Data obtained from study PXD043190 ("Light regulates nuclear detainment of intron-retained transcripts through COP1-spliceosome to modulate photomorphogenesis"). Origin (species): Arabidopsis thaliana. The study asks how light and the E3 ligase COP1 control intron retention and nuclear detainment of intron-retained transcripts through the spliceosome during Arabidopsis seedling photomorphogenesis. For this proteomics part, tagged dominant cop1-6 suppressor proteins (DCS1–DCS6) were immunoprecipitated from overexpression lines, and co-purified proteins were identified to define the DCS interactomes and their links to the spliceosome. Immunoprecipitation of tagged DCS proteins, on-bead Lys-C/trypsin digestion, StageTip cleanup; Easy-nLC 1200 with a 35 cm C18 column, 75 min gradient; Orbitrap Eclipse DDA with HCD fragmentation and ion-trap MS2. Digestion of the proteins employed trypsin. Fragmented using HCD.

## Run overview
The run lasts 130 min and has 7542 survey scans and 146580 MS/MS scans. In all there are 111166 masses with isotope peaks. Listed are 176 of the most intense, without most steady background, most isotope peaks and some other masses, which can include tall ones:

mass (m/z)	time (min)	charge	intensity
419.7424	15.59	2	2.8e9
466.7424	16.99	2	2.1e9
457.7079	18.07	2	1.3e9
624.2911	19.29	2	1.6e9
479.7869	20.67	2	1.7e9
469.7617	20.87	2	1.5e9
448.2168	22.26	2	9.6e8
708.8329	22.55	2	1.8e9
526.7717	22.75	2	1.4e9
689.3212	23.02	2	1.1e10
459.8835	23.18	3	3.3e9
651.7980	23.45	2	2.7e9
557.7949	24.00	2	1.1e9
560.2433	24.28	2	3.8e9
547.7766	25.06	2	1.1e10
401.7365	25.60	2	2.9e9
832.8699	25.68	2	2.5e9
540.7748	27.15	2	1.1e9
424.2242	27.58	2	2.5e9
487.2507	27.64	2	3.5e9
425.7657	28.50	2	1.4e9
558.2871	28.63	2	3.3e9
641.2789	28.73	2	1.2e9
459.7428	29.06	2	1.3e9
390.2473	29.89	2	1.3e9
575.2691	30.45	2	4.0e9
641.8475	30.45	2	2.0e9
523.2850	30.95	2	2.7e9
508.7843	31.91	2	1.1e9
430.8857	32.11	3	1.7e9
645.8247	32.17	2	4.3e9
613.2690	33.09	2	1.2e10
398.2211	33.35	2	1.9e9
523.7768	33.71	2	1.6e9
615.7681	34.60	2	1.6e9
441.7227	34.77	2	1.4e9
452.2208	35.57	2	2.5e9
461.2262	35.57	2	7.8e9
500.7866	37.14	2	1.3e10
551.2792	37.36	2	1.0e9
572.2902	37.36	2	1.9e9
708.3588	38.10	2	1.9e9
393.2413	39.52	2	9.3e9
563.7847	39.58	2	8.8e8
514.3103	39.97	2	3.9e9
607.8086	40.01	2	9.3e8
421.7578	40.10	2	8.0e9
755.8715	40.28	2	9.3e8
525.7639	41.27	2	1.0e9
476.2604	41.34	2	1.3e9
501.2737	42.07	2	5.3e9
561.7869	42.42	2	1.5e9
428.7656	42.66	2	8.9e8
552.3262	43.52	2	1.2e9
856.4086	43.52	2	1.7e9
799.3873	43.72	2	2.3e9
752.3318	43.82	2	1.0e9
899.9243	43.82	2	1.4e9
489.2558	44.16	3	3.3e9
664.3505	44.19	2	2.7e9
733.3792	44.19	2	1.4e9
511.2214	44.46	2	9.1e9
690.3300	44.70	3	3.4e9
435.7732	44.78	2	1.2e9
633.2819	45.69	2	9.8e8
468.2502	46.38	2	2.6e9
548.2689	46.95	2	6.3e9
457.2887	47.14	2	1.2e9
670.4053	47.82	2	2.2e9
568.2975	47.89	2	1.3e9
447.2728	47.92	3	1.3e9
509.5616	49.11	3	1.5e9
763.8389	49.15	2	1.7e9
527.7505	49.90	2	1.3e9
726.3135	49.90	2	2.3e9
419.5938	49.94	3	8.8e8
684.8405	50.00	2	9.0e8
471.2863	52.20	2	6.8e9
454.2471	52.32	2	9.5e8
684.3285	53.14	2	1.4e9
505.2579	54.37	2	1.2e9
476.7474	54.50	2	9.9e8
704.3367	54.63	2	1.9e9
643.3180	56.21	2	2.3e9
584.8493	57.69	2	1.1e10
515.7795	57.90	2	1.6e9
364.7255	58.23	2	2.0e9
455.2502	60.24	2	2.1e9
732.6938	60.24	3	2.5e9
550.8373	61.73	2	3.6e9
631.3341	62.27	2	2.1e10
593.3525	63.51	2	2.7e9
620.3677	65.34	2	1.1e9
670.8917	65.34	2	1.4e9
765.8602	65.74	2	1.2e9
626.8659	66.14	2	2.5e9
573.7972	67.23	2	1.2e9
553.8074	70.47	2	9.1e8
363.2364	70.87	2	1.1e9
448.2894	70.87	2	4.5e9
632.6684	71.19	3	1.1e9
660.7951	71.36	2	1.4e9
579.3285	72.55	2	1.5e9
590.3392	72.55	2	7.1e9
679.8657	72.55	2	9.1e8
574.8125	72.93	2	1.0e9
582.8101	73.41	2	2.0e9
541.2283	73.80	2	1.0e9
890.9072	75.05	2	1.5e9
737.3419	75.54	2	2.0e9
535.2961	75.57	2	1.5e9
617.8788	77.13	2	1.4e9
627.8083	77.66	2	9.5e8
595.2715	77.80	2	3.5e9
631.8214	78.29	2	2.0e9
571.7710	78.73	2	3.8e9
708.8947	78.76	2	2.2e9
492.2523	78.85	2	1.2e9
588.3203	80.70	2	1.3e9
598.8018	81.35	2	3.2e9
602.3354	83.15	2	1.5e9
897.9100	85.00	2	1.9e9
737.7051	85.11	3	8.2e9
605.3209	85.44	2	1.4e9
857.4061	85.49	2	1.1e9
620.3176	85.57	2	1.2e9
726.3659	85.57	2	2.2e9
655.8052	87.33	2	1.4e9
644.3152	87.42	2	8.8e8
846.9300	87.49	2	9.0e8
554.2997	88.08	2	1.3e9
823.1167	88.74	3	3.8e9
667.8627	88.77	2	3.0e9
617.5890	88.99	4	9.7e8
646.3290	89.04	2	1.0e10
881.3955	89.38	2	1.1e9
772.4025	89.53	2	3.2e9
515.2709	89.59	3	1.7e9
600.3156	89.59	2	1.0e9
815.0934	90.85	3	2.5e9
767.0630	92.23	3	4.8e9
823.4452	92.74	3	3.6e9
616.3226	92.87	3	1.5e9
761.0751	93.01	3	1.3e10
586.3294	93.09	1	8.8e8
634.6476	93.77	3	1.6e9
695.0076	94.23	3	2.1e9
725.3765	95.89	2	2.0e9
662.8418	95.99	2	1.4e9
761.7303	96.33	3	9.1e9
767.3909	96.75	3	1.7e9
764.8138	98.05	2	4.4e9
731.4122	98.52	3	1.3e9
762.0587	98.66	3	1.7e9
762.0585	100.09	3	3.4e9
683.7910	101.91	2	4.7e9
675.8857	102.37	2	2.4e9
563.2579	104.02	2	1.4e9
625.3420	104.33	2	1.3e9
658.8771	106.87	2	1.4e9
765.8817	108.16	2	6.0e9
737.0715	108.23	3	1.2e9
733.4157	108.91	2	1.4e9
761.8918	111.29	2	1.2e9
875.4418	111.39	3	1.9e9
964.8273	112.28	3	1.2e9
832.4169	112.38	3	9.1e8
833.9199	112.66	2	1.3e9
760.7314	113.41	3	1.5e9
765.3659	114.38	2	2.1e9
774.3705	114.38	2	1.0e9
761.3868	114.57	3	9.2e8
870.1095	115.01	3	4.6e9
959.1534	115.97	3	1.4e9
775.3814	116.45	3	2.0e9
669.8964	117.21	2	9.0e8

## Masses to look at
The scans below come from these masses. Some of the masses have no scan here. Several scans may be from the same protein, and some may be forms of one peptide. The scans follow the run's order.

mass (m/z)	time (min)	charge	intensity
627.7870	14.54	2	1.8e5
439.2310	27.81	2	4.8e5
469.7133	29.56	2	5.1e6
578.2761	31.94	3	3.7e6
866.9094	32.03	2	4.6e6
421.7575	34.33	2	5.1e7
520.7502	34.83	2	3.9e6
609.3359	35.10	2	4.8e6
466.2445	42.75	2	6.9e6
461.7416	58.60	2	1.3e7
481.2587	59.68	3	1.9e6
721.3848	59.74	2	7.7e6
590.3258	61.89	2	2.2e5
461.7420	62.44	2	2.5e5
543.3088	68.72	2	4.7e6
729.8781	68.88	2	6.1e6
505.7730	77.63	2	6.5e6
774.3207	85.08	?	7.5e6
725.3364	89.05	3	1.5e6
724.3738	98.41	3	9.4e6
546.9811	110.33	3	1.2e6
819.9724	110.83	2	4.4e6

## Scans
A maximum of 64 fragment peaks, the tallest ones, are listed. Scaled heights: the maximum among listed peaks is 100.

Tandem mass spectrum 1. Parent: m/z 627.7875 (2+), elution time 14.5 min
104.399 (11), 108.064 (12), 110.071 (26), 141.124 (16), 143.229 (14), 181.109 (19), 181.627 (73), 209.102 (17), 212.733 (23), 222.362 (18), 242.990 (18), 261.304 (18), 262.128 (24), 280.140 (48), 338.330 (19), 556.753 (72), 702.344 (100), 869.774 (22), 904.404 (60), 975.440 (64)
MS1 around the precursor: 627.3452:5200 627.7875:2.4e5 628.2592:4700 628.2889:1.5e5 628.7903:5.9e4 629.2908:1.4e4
Interpreted peaks: [(702.34, "y6"), (904.40, "y8"), (975.44, "y9"), (556.75, "y10 2+"), (280.14, "b3"), (262.13, "b3-H2O"), (181.11, "int. AH-CO"), (209.10, "int. AH"), (110.07, "H immonium")]
Assignment: AAHASDPTEAER
Probability correct: 90%
Lower-ranked matches: none found

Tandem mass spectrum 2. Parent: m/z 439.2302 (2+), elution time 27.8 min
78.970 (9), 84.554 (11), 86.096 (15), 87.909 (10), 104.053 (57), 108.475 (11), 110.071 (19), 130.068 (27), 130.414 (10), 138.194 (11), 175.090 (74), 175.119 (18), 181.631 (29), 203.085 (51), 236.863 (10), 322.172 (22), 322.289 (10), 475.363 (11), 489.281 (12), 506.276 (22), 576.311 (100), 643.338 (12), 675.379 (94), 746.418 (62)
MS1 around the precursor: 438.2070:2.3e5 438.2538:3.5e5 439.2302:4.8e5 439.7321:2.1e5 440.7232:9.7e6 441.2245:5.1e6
Interpreted peaks: [(175.12, "y1"), (489.28, "y4"), (576.31, "y5"), (675.38, "y6"), (746.42, "y7"), (203.09, "b2"), (175.09, "a2"), (86.10, "L/I immonium"), (104.05, "M immonium")]
Assignment: MAVSSNLR
Probability correct: 99%
Lower-ranked matches: none found

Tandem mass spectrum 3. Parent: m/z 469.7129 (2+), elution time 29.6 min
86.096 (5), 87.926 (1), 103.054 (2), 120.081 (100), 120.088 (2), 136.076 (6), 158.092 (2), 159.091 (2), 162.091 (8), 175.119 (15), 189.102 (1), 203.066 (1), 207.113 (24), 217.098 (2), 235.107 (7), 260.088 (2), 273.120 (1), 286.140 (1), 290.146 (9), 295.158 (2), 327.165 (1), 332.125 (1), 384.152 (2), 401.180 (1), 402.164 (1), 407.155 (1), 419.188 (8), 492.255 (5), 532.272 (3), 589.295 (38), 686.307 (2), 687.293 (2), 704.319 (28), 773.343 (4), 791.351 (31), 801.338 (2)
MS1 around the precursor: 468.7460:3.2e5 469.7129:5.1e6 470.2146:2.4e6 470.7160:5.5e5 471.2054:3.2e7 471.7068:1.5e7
Interpreted peaks: [(175.12, "y1"), (290.15, "y2"), (419.19, "y3"), (532.27, "y4"), (589.30, "y5"), (704.32, "y6"), (791.35, "y7"), (235.11, "b2"), (407.16, "b4"), (158.09, "y1-NH3"), (273.12, "y2-NH3"), (401.18, "y3-H2O"), (402.16, "y3-NH3"), (686.31, "y6-H2O"), (687.29, "y6-NH3"), (773.34, "y7-H2O"), (217.10, "b2-H2O"), (332.13, "b3-H2O"), (207.11, "a2"), (203.07, "int. SD"), (260.09, "int. SDG"), (286.14, "int. DGI"), (86.10, "L/I immonium"), (120.08, "F immonium")]
Assignment: FSDGIEDR
Probability correct: 99%
Lower-ranked matches: none found

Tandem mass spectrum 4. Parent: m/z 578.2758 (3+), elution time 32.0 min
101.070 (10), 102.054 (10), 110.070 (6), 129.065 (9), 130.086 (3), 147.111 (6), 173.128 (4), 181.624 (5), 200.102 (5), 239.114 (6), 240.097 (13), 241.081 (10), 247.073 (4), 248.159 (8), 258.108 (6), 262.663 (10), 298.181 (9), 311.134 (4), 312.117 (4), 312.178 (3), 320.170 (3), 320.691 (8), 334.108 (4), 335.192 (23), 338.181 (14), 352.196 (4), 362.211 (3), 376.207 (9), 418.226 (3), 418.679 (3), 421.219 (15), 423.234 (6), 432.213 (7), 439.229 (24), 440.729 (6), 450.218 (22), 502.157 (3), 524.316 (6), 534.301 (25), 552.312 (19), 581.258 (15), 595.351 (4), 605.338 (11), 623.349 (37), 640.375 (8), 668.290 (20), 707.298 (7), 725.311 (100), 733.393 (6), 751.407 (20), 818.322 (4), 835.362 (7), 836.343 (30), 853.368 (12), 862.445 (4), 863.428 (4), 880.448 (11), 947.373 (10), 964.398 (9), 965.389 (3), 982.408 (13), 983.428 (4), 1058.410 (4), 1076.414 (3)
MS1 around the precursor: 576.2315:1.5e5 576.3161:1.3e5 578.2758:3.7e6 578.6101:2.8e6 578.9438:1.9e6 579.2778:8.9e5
Interpreted peaks: [(147.11, "y1"), (248.16, "y2"), (335.19, "y3"), (450.22, "y4"), (581.26, "y5"), (668.29, "y6"), (725.31, "y7"), (853.37, "y8"), (982.41, "y9"), (338.18, "b3"), (439.23, "b4"), (552.31, "b5"), (623.35, "b6"), (312.18, "b6 2+"), (751.41, "b7"), (376.21, "b7 2+"), (880.45, "b8"), (440.73, "b8 2+"), (130.09, "y1-NH3"), (707.30, "y7-H2O"), (835.36, "y8-H2O"), (836.34, "y8-NH3"), (418.68, "y8-NH3 2+"), (964.40, "y9-H2O"), (965.39, "y9-NH3"), (320.17, "b3-H2O"), (421.22, "b4-H2O"), (534.30, "b5-H2O"), (605.34, "b6-H2O"), (733.39, "b7-H2O"), (862.45, "b8-H2O"), (863.43, "b8-NH3"), (173.13, "a2"), (524.32, "a5"), (595.35, "a6"), (200.10, "int. AQ"), (239.11, "int. HT"), (240.10, "int. QE-H2O"), (247.07, "int. MD"), (258.11, "int. QE"), (334.11, "int. SMD"), (352.20, "int. LHT"), (423.23, "int. HTIA"), (101.07, "Q immonium"), (102.05, "E immonium"), (110.07, "H immonium")]
Assignment: SLHTIAQEQGSMDSTK
Probability correct: 99%
Lower-ranked matches: none found

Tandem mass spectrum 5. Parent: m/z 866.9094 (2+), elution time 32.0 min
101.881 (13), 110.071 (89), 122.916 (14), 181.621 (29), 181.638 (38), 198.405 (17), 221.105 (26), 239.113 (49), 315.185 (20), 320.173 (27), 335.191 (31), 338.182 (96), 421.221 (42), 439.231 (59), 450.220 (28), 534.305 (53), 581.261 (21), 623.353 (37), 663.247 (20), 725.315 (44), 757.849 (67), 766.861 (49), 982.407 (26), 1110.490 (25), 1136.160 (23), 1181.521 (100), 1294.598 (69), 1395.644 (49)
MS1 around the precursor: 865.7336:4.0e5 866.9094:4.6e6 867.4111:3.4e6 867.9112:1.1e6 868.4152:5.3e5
Same neutral mass as scan 4, at another charge and at about the same time. Recurring here: scan 4's b3, b4, b6, y3, y4, y5, y7 and y9.
Interpreted peaks: [(335.19, "y3"), (450.22, "y4"), (581.26, "y5"), (725.32, "y7"), (982.41, "y9"), (1181.52, "y11"), (1294.60, "y12"), (1395.64, "y13"), (766.86, "y14 2+"), (338.18, "b3"), (439.23, "b4"), (623.35, "b6"), (757.85, "y14-H2O 2+"), (320.17, "b3-H2O"), (421.22, "b4-H2O"), (534.31, "b5-H2O"), (221.11, "int. HT-H2O"), (239.11, "int. HT"), (110.07, "H immonium")]
Assignment: SLHTIAQEQGSMDSTK
Probability correct: 99%
Lower-ranked matches: none found

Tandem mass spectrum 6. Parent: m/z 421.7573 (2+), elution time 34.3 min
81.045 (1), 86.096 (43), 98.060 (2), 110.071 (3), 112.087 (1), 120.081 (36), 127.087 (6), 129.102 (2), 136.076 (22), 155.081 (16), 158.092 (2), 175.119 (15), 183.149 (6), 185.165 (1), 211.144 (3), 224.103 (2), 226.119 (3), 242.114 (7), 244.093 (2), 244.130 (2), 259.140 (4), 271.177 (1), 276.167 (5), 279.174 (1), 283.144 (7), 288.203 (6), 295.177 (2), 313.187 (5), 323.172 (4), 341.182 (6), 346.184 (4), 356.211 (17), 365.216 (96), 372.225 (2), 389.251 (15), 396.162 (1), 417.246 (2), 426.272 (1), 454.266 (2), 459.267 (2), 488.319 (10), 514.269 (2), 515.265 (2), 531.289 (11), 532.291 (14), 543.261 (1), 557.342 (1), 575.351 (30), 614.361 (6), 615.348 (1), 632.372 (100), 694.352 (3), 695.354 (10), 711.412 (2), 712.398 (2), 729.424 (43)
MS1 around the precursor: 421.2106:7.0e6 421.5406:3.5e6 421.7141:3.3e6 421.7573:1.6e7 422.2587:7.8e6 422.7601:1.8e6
Interpreted peaks: [(175.12, "y1"), (276.17, "y2"), (389.25, "y3"), (488.32, "y4"), (575.35, "y5"), (632.37, "y6"), (729.42, "y7"), (365.22, "y7 2+"), (211.14, "b2"), (454.27, "b5"), (158.09, "y1-NH3"), (259.14, "y2-NH3"), (372.23, "y3-NH3"), (557.34, "y5-H2O"), (279.17, "y5-H2O 2+"), (614.36, "y6-H2O"), (615.35, "y6-NH3"), (711.41, "y7-H2O"), (712.40, "y7-NH3"), (356.21, "y7-H2O 2+"), (183.15, "a2"), (426.27, "a5"), (127.09, "int. PG-CO"), (155.08, "int. PG"), (224.10, "int. PGS-H2O"), (226.12, "int. GSV-H2O"), (242.11, "int. PGS"), (244.13, "int. GSV"), (341.18, "int. PGSV"), (86.10, "L/I immonium"), (112.09, "R-NH3 immonium")]
Assignment: IPGSVITR
Probability correct: 99%
Lower-ranked matches: none found

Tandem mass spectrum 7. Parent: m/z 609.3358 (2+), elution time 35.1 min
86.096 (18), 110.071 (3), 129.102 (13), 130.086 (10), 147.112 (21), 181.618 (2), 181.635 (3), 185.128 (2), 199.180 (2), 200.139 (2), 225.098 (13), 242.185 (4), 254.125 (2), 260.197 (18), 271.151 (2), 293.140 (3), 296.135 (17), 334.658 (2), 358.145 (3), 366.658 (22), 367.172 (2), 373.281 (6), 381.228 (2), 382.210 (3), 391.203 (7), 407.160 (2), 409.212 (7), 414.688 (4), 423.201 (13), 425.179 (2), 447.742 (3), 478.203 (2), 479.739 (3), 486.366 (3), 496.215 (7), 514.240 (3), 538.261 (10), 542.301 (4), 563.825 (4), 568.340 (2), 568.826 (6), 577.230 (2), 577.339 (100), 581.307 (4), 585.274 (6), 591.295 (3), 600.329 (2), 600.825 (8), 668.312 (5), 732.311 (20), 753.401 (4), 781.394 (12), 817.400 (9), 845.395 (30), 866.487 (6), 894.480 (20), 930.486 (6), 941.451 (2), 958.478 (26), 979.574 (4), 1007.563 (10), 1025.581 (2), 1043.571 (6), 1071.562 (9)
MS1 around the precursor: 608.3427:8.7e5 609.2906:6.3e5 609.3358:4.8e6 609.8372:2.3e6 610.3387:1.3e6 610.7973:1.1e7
Interpreted peaks: [(147.11, "y1"), (260.20, "y2"), (373.28, "y3"), (486.37, "y4"), (271.15, "b2"), (514.24, "b4"), (585.27, "b5"), (293.14, "b5 2+"), (732.31, "b6"), (366.66, "b6 2+"), (845.40, "b7"), (423.20, "b7 2+"), (958.48, "b8"), (479.74, "b8 2+"), (1071.56, "b9"), (129.10, "y1-H2O"), (130.09, "y1-NH3"), (242.19, "y2-H2O"), (254.13, "b2-NH3"), (668.31, "b6-CH4SO"), (358.15, "b6-NH3 2+"), (781.39, "b7-CH4SO"), (414.69, "b7-NH3 2+"), (894.48, "b8-CH4SO"), (941.45, "b8-NH3"), (1007.56, "b9-CH4SO"), (817.40, "a7"), (930.49, "a8"), (1043.57, "a9"), (577.34, "p-CH4SO 2+"), (600.33, "p-H2O 2+"), (600.83, "p-NH3 2+"), (86.10, "L/I immonium")]
Assignment: NRNEAM(ox)LLLK
Probability correct: 99%
Lower-ranked matches: none found

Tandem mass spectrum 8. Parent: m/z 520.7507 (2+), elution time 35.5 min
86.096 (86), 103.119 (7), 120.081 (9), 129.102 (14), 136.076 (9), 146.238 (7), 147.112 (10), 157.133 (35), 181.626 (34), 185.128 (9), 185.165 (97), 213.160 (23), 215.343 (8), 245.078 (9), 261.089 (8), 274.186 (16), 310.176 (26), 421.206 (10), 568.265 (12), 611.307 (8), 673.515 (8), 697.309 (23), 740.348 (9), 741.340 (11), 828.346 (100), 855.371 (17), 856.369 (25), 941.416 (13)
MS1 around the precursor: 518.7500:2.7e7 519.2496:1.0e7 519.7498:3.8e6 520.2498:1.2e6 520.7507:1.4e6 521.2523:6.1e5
Interpreted peaks: [(147.11, "y1"), (310.18, "y2"), (568.27, "y4"), (697.31, "y5"), (828.35, "y6"), (941.42, "y7"), (213.16, "b2"), (129.10, "y1-H2O"), (421.21, "y3-H2O"), (185.17, "a2"), (261.09, "int. ME"), (86.10, "L/I immonium"), (136.08, "Y immonium")]
Assignment: VIMEEEYK
Probability correct: 99%
Lower-ranked matches: none found

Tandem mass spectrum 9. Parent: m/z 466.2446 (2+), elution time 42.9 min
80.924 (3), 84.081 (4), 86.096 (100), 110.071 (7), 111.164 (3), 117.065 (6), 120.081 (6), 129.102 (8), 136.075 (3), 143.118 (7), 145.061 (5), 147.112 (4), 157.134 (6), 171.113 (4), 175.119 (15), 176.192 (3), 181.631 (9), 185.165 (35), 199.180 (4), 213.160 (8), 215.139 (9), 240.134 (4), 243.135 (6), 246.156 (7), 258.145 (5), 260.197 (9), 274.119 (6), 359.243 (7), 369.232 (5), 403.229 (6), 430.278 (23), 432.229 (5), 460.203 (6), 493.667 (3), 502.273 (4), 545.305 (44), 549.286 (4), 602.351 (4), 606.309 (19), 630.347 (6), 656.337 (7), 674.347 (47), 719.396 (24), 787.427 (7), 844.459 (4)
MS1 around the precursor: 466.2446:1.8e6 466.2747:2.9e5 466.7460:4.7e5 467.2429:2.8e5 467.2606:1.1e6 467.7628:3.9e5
Interpreted peaks: [(175.12, "y1"), (246.16, "y2"), (359.24, "y3"), (430.28, "y4"), (545.31, "y5"), (674.35, "y6"), (787.43, "y7"), (844.46, "y8"), (145.06, "b2"), (258.15, "b3"), (656.34, "y6-H2O"), (240.13, "b3-H2O"), (117.07, "a2"), (143.12, "int. GL-CO"), (171.11, "int. GL"), (215.14, "int. LE-CO"), (243.14, "int. LE"), (86.10, "L/I immonium")]
Assignment: SGLEDAIAR
Probability correct: 99%
Lower-ranked matches: none found

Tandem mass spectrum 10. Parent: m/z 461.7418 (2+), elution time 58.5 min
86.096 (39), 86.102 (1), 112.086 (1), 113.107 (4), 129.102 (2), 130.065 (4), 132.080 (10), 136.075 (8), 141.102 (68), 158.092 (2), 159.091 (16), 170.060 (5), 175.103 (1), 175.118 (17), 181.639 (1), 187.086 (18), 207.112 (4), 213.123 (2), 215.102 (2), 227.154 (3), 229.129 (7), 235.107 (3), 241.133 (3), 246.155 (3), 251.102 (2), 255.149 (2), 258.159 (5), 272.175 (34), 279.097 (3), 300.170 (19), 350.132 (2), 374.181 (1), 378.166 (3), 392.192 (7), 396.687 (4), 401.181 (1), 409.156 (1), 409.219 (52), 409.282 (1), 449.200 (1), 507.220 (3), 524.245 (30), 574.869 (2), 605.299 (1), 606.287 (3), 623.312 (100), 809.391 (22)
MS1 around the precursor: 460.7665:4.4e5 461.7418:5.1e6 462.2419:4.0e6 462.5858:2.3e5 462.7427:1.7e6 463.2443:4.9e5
Interpreted peaks: [(175.12, "y1"), (246.16, "y2"), (409.22, "y3"), (524.25, "y4"), (623.31, "y5"), (809.39, "y6"), (300.17, "b2"), (158.09, "y1-NH3"), (229.13, "y2-NH3"), (392.19, "y3-NH3"), (507.22, "y4-NH3"), (605.30, "y5-H2O"), (606.29, "y5-NH3"), (396.69, "y6-NH3 2+"), (272.18, "a2"), (207.11, "int. YA-CO"), (215.10, "int. VD"), (235.11, "int. YA"), (251.10, "int. DY-CO"), (279.10, "int. DY"), (350.13, "int. DYA"), (378.17, "int. VDY"), (401.18, "int. WVD"), (449.20, "int. VDYA"), (86.10, "L/I immonium"), (112.09, "R-NH3 immonium"), (136.08, "Y immonium"), (159.09, "W immonium")]
Assignment: LWVDYAR
Probability correct: 99%
Lower-ranked matches: none found

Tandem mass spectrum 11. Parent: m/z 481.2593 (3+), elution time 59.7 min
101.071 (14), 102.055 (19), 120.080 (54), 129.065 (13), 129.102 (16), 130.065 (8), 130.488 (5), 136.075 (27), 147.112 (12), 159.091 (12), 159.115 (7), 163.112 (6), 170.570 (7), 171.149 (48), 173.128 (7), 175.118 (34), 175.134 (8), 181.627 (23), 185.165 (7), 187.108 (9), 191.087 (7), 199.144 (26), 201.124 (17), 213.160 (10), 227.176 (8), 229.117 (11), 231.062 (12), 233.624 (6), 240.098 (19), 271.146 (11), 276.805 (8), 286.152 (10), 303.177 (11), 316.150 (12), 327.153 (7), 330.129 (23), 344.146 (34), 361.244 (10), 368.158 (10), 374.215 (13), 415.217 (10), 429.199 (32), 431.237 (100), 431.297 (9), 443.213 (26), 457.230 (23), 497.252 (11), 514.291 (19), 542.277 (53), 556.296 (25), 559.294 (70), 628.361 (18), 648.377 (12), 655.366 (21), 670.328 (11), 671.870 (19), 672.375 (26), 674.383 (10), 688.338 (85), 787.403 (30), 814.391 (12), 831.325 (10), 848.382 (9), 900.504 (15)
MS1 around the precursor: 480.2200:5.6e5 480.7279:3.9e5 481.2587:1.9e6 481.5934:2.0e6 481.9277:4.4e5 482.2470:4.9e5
Interpreted peaks: [(175.12, "y1"), (303.18, "y2"), (374.22, "y3"), (431.24, "y4"), (559.29, "y5"), (688.34, "y6"), (787.40, "y7"), (415.22, "y11 3+"), (199.14, "b2"), (429.20, "b4"), (542.28, "b5"), (655.37, "b6"), (286.15, "y2-NH3"), (670.33, "y6-H2O"), (556.30, "y10-NH3 2+"), (171.15, "a2"), (129.07, "int. GA"), (185.17, "int. LV-CO"), (201.12, "int. DI-CO"), (213.16, "int. LV"), (227.18, "int. IL"), (229.12, "int. DI"), (231.06, "int. DD"), (330.13, "int. VDD"), (344.15, "int. DDI"), (443.21, "int. VDDI"), (457.23, "int. DDIL"), (101.07, "Q immonium"), (102.06, "E immonium")]
Assignment: VVDDILVEQGAQR
Probability correct: 99%
Lower-ranked matches: none found

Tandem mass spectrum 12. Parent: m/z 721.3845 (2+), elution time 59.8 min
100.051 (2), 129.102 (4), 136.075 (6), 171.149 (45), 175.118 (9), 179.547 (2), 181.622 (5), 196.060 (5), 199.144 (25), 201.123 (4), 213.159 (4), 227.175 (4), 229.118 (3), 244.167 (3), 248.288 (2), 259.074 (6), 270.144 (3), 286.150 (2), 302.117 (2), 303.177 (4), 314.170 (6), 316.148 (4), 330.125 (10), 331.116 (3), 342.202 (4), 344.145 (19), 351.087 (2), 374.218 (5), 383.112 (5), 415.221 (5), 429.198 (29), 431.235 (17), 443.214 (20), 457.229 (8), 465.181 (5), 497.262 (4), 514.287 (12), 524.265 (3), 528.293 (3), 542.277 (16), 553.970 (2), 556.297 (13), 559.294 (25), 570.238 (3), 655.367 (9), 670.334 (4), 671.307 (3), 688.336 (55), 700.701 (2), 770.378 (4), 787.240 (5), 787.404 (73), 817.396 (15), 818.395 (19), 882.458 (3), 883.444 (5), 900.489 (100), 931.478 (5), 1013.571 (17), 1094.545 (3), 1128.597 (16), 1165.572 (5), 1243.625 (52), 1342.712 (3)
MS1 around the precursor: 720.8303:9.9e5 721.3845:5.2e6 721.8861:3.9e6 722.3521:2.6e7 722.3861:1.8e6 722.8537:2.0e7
The same neutral mass as scan 11, in a different charge state and at about the same time. Shared peaks include that scan's b6, y1, y2, y3, y4, y5, y6 and y7.
Interpreted peaks: [(175.12, "y1"), (303.18, "y2"), (374.22, "y3"), (431.24, "y4"), (559.29, "y5"), (688.34, "y6"), (787.40, "y7"), (900.49, "y8"), (1013.57, "y9"), (1128.60, "y10"), (1243.63, "y11"), (199.14, "b2"), (314.17, "b3"), (429.20, "b4"), (542.28, "b5"), (655.37, "b6"), (286.15, "y2-NH3"), (671.31, "y6-NH3"), (770.38, "y7-NH3"), (524.27, "b5-H2O"), (171.15, "a2"), (514.29, "a5"), (201.12, "int. DI-CO"), (213.16, "int. LV"), (227.18, "int. IL"), (229.12, "int. DI"), (342.20, "int. DIL"), (344.15, "int. DDI"), (443.21, "int. VDDI"), (457.23, "int. DDIL")]
Assignment: VVDDILVEQGAQR
Probability correct: 99%
Lower-ranked matches: none found

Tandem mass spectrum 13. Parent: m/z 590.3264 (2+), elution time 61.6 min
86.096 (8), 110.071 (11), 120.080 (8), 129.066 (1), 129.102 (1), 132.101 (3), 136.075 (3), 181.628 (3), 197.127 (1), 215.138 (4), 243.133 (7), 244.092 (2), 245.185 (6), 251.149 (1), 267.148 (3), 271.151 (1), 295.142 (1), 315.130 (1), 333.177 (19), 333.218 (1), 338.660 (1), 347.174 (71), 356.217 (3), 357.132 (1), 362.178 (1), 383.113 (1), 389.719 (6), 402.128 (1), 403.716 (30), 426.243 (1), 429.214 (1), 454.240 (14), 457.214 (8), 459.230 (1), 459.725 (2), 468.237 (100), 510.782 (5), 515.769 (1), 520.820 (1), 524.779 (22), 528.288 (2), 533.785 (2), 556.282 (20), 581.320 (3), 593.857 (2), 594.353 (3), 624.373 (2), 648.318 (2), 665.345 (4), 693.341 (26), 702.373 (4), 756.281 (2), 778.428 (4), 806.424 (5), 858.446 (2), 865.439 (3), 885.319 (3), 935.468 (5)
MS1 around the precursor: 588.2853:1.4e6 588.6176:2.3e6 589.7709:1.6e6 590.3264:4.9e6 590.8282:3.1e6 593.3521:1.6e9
Interpreted peaks: [(132.10, "y1"), (245.19, "y2"), (624.37, "y5"), (271.15, "b2"), (457.21, "b4"), (556.28, "b5"), (693.34, "b6"), (347.17, "b6 2+"), (806.42, "b7"), (403.72, "b7 2+"), (935.47, "b8"), (468.24, "b8 2+"), (524.78, "b9 2+"), (356.22, "y3-H2O"), (338.66, "b6-NH3 2+"), (459.23, "b8-H2O 2+"), (459.73, "b8-NH3 2+"), (515.77, "b9-H2O 2+"), (528.29, "a5"), (665.35, "a6"), (778.43, "a7"), (581.32, "p-H2O 2+"), (215.14, "int. LE-CO"), (243.13, "int. LE"), (251.15, "int. HL"), (86.10, "L/I immonium"), (110.07, "H immonium")]
Assignment: NRGEVHLELL
Probability correct: 99%
Lower-ranked matches: none found

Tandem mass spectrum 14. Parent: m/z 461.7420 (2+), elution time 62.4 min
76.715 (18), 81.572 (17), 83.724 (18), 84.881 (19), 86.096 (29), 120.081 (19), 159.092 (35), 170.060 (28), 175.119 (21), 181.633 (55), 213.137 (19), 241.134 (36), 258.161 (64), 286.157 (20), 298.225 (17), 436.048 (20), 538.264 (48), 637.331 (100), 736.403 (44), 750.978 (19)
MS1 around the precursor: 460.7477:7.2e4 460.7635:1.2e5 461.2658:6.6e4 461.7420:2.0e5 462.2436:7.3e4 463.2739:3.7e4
Interpreted peaks: [(175.12, "y1"), (538.26, "y4"), (637.33, "y5"), (736.40, "y6"), (286.16, "b2"), (258.16, "a2"), (120.08, "F immonium"), (159.09, "W immonium")]
Assignment: WVVFSER
Probability correct: 98%
Lower-ranked matches: none found

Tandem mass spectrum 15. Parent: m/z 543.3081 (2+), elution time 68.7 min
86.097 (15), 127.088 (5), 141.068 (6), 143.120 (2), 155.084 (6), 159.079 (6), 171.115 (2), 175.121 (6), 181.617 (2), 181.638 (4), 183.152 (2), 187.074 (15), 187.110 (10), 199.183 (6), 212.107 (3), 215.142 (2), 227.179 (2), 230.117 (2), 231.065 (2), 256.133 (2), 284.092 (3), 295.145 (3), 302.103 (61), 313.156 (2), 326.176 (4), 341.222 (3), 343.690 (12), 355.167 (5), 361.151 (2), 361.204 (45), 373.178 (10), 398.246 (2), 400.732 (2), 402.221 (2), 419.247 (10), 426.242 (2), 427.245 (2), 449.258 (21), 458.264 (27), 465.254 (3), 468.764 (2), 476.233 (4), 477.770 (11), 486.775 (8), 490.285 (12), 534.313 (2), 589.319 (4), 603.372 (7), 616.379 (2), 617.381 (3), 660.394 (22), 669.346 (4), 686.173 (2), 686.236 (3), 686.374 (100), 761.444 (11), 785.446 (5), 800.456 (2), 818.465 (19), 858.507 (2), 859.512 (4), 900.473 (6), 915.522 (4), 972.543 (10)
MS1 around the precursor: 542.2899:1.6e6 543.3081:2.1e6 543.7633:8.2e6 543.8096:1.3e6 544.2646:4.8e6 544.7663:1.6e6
Interpreted peaks: [(175.12, "y1"), (419.25, "y3"), (490.29, "y4"), (603.37, "y5"), (660.39, "y6"), (761.44, "y7"), (818.47, "y8"), (915.52, "y9"), (458.26, "y9 2+"), (972.54, "y10"), (486.78, "y10 2+"), (171.12, "b2"), (426.24, "b5"), (402.22, "y3-NH3"), (800.46, "y8-H2O"), (400.73, "y8-H2O 2+"), (449.26, "y9-H2O 2+"), (477.77, "y10-H2O 2+"), (465.25, "b6-H2O"), (143.12, "a2"), (398.25, "a5"), (534.31, "p-H2O 2+"), (212.11, "int. GPG"), (256.13, "int. PGT"), (313.16, "int. GPGT"), (86.10, "L/I immonium")]
Assignment: IGPGTGLAPFR
Probability correct: 99%
Lower-ranked matches: none found

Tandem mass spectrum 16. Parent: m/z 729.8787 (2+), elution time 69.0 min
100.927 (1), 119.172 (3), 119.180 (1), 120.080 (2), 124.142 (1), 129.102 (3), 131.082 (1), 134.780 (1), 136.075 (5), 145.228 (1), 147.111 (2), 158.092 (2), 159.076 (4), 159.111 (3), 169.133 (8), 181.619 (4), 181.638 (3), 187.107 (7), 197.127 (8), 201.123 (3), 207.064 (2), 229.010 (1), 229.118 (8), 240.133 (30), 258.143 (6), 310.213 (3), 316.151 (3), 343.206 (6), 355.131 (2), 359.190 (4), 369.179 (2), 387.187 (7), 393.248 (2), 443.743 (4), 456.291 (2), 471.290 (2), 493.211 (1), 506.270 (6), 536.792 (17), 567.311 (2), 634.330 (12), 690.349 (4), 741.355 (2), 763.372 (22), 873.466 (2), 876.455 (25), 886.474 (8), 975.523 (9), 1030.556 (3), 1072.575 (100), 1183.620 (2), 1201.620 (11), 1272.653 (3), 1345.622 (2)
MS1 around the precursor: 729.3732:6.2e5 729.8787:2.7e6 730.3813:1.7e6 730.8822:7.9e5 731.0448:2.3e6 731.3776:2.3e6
Interpreted peaks: [(187.11, "y2"), (343.21, "y3"), (506.27, "y4"), (634.33, "y5"), (763.37, "y6"), (876.46, "y7"), (975.52, "y8"), (1072.58, "y9"), (536.79, "y9 2+"), (1201.62, "y10"), (159.08, "b2"), (258.14, "b3"), (387.19, "b4"), (1272.65, "b11"), (240.13, "b3-H2O"), (369.18, "b4-H2O"), (131.08, "a2"), (359.19, "a4"), (169.13, "int. PV-CO"), (197.13, "int. PV"), (201.12, "int. VE-CO"), (229.12, "int. VE"), (310.21, "int. PVL"), (316.15, "int. SVE"), (567.31, "int. PVLEQ"), (136.08, "Y immonium")]
Assignment: ASVEPVLEQYRPA
Probability correct: 99%
Lower-ranked matches: none found

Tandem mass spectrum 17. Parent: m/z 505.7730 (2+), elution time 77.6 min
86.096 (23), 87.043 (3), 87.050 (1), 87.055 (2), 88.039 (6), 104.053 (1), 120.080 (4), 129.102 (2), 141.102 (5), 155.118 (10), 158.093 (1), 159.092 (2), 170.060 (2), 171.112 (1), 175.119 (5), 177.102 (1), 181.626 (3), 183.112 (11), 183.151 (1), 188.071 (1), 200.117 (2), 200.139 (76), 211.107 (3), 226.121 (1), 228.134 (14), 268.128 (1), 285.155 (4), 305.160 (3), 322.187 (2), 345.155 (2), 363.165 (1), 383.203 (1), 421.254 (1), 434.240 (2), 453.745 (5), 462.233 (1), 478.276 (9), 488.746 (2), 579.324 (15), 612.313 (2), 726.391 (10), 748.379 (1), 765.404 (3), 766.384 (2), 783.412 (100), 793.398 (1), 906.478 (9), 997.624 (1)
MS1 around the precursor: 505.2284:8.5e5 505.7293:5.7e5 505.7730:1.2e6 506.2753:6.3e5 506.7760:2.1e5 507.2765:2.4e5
Interpreted peaks: [(175.12, "y1"), (322.19, "y2"), (421.25, "y3"), (478.28, "y4"), (579.32, "y5"), (726.39, "y6"), (783.41, "y7"), (228.13, "b2"), (285.16, "b3"), (158.09, "y1-NH3"), (305.16, "y2-NH3"), (765.40, "y7-H2O"), (766.38, "y7-NH3"), (383.20, "y7-H2O 2+"), (211.11, "b2-NH3"), (268.13, "b3-NH3"), (87.06, "a1"), (200.14, "a2"), (171.11, "int. IG"), (363.17, "int. GFTG"), (86.10, "L/I immonium"), (120.08, "F immonium")]
Assignment: NIGFTGVFR
Probability correct: 99%
Lower-ranked matches: none found

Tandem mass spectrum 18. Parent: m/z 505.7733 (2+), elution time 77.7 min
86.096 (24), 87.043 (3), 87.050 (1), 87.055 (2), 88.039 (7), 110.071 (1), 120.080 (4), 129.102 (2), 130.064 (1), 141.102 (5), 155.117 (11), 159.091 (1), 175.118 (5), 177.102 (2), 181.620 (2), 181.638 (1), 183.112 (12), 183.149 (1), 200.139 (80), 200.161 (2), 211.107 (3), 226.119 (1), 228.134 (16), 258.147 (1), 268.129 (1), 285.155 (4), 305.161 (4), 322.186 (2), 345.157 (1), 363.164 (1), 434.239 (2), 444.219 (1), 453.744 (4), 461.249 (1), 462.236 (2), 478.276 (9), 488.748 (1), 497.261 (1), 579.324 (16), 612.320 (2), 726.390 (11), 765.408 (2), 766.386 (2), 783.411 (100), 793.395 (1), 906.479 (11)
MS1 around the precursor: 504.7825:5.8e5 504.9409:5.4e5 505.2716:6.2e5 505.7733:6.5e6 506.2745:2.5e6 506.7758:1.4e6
Same precursor as scan 17 and at about the same time. The peaks in common include that scan's b2, b3, y1, y2, y4, y5, y6 and y7.
Interpreted peaks: [(175.12, "y1"), (322.19, "y2"), (478.28, "y4"), (579.32, "y5"), (726.39, "y6"), (783.41, "y7"), (228.13, "b2"), (285.16, "b3"), (305.16, "y2-NH3"), (461.25, "y4-NH3"), (765.41, "y7-H2O"), (766.39, "y7-NH3"), (211.11, "b2-NH3"), (268.13, "b3-NH3"), (87.06, "a1"), (200.14, "a2"), (497.26, "p-NH3 2+"), (363.16, "int. GFTG"), (86.10, "L/I immonium"), (120.08, "F immonium")]
Assignment: NIGFTGVFR
Probability correct: 99%
Lower-ranked matches: none found

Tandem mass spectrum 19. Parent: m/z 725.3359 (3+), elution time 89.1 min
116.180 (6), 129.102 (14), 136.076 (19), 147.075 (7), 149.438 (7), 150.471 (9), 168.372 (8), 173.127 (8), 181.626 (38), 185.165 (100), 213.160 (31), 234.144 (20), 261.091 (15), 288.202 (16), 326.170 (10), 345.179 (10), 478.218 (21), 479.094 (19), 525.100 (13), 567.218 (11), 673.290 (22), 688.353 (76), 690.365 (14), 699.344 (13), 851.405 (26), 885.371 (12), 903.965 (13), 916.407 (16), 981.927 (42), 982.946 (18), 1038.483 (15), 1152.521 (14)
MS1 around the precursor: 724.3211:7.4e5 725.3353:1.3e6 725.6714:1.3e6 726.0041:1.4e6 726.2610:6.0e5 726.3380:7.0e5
Interpreted peaks: [(234.14, "y2"), (478.22, "y4"), (688.35, "y6"), (851.41, "y7"), (1152.52, "y9"), (213.16, "b2"), (129.10, "y1-H2O"), (345.18, "y3-H2O"), (185.17, "a2"), (261.09, "int. ME"), (326.17, "int. PLD"), (136.08, "Y immonium")]
Assignment: VIMEEEYKDWYPLDESK
Probability correct: 90%
Lower-ranked matches: none found

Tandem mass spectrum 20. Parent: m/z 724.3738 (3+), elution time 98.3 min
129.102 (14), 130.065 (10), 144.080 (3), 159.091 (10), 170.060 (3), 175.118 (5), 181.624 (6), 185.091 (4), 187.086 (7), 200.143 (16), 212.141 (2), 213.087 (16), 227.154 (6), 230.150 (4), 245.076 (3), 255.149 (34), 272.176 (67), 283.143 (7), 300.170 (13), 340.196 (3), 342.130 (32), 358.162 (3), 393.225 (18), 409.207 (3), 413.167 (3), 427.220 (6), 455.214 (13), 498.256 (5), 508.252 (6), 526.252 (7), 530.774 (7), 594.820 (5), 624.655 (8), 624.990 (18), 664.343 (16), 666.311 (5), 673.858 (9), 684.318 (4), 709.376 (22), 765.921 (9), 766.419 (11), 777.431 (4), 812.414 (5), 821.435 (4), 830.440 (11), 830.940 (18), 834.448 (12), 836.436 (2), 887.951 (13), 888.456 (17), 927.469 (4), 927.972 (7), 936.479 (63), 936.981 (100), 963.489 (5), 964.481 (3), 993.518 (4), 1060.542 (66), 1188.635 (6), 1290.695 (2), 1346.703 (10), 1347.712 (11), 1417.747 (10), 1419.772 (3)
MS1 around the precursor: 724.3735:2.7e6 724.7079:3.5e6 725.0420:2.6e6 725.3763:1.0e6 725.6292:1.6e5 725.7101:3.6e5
Interpreted peaks: [(175.12, "y1"), (393.23, "y3"), (508.25, "y4"), (664.34, "y6"), (777.43, "y7"), (834.45, "y8"), (963.49, "y9"), (1060.54, "y10"), (530.77, "y10 2+"), (1188.64, "y11"), (594.82, "y11 2+"), (1346.70, "y13"), (673.86, "y13 2+"), (1417.75, "y14"), (709.38, "y14 2+"), (765.92, "y15 2+"), (830.44, "y16 2+"), (887.95, "y17 2+"), (936.48, "y18 2+"), (624.66, "y18 3+"), (300.17, "b2"), (821.44, "y16-H2O 2+"), (927.47, "y18-H2O 2+"), (927.97, "y18-NH3 2+"), (272.18, "a2"), (185.09, "int. PD-CO"), (212.14, "int. TK-H2O"), (213.09, "int. PD"), (230.15, "int. TK"), (245.08, "int. DE"), (342.13, "int. PDE"), (358.16, "int. DEI"), (455.21, "int. LPDE"), (526.25, "int. PDEIA"), (159.09, "W immonium"), (624.99, "y18 3+ iso1"), (766.42, "y15 2+ iso1"), (830.94, "y16 2+ iso1"), (888.46, "y17 2+ iso1"), (936.98, "y18 2+ iso1"), (1347.71, "y13 iso1")]
Assignment: WLPDEIAGTKPEGIGVDFAR
Probability correct: 99%
Lower-ranked matches: none found

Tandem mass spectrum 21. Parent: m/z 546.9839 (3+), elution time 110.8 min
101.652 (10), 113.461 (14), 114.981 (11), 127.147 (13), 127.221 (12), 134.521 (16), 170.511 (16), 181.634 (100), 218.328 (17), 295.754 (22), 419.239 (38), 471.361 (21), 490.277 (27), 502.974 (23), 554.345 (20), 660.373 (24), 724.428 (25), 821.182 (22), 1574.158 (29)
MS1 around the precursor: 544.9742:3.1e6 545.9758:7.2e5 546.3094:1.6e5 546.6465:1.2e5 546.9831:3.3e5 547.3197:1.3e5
Relative to scan 15, the neutral mass is about 553.33 Da heavier. Recurring here: that scan's y3 and y4. Shifted by that mass: scan 15's b2 to 724.43 (b7 here).
Interpreted peaks: [(419.24, "y3"), (490.28, "y4"), (660.37, "y6"), (554.35, "b5"), (724.43, "b7")]
Assignment: VPIIMIGPGTGLAPFR
Probability correct: 90%
Lower-ranked matches: none found

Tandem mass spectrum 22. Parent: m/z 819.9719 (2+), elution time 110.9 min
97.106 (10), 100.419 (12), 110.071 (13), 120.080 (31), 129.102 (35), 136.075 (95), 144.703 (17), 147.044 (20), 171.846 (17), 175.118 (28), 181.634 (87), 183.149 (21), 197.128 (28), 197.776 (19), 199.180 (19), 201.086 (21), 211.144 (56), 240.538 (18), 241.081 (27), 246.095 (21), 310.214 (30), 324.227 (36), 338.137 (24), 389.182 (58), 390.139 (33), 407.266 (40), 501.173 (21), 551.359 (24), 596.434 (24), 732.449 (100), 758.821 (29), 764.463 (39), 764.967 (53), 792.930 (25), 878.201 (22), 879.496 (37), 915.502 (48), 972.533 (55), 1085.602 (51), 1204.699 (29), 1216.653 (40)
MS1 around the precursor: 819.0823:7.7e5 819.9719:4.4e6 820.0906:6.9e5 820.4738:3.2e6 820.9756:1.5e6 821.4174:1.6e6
Compared with scan 15, this peptide measures about 553.33 Da heavier. Recurring here: scan 15's y1, y9 and y10.
Interpreted peaks: [(175.12, "y1"), (915.50, "y9"), (972.53, "y10"), (1085.60, "y11"), (1216.65, "y12"), (197.13, "b2"), (310.21, "b3"), (324.23, "int. PII"), (120.08, "F immonium")]
Assignment: VPIIMIGPGTGLAPFR
Probability correct: 90%
Lower-ranked matches: none found

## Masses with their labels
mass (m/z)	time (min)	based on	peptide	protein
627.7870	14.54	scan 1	AAHASDPTEAER	ATR2
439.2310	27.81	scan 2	MAVSSNLR	RER4
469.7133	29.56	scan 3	FSDGIEDR	hypothetical protein (A0A7G2F1K9)
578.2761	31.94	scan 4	SLHTIAQEQGSMDSTK	ATR2
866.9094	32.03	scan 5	SLHTIAQEQGSMDSTK	ATR2
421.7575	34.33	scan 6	IPGSVITR	RER4
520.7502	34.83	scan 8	VIMEEEYK	SYT5
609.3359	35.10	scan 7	NRNEAM(ox)LLLK	RER4
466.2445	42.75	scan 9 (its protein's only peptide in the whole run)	SGLEDAIAR	At1g77060 (rests on one peptide)
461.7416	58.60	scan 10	LWVDYAR	RER4
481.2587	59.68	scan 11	VVDDILVEQGAQR	ATR2
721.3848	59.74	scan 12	VVDDILVEQGAQR	ATR2
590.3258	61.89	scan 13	NRGEVHLELL	SYT5
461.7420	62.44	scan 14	WVVFSER	SYT5
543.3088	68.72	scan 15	IGPGTGLAPFR	ATR2
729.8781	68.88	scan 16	ASVEPVLEQYRPA	SYT5
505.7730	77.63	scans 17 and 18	NIGFTGVFR	SYT5 (or a close relative)
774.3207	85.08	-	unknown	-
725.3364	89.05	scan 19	VIMEEEYKDWYPLDESK	SYT5
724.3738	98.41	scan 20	WLPDEIAGTKPEGIGVDFAR	hypothetical protein (A0A7G2F1K9)
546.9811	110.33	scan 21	VPIIMIGPGTGLAPFR	ATR2
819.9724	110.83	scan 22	VPIIMIGPGTGLAPFR	ATR2

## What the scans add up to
- Scans 1, 4, 5, 11, 12, 15, 21 and 22: 5 peptides of NADPH--cytochrome P450 reductase 2 (ATR2, Q9SUM3). These scans cover residues 218-230, 426-437, 561-576 and 677-692 of its 711 residues.
- Scans 2, 6, 7 and 10: 4 peptides of Protein RETICULATA-RELATED 4, chloroplastic (RER4, Q94CJ5). These scans cover residues 101-110, 132-139, 323-330 and 372-378 of its 386 residues.
- Scans 3 and 20: 2 peptides of hypothetical protein (AT9943_LOCUS16906, A0A7G2F1K9). These scans cover residues 144-151 and 164-183 of its 443 residues.
- Scans 8, 13, 14, 16, 17, 18 and 19: 6 peptides of Synaptotagmin-5 (SYT5, Q8L706). These scans cover residues 62-68, 95-107, 171-179, 378-387 and 525-541 of its 560 residues. 1 of the peptides could also come from a close relative.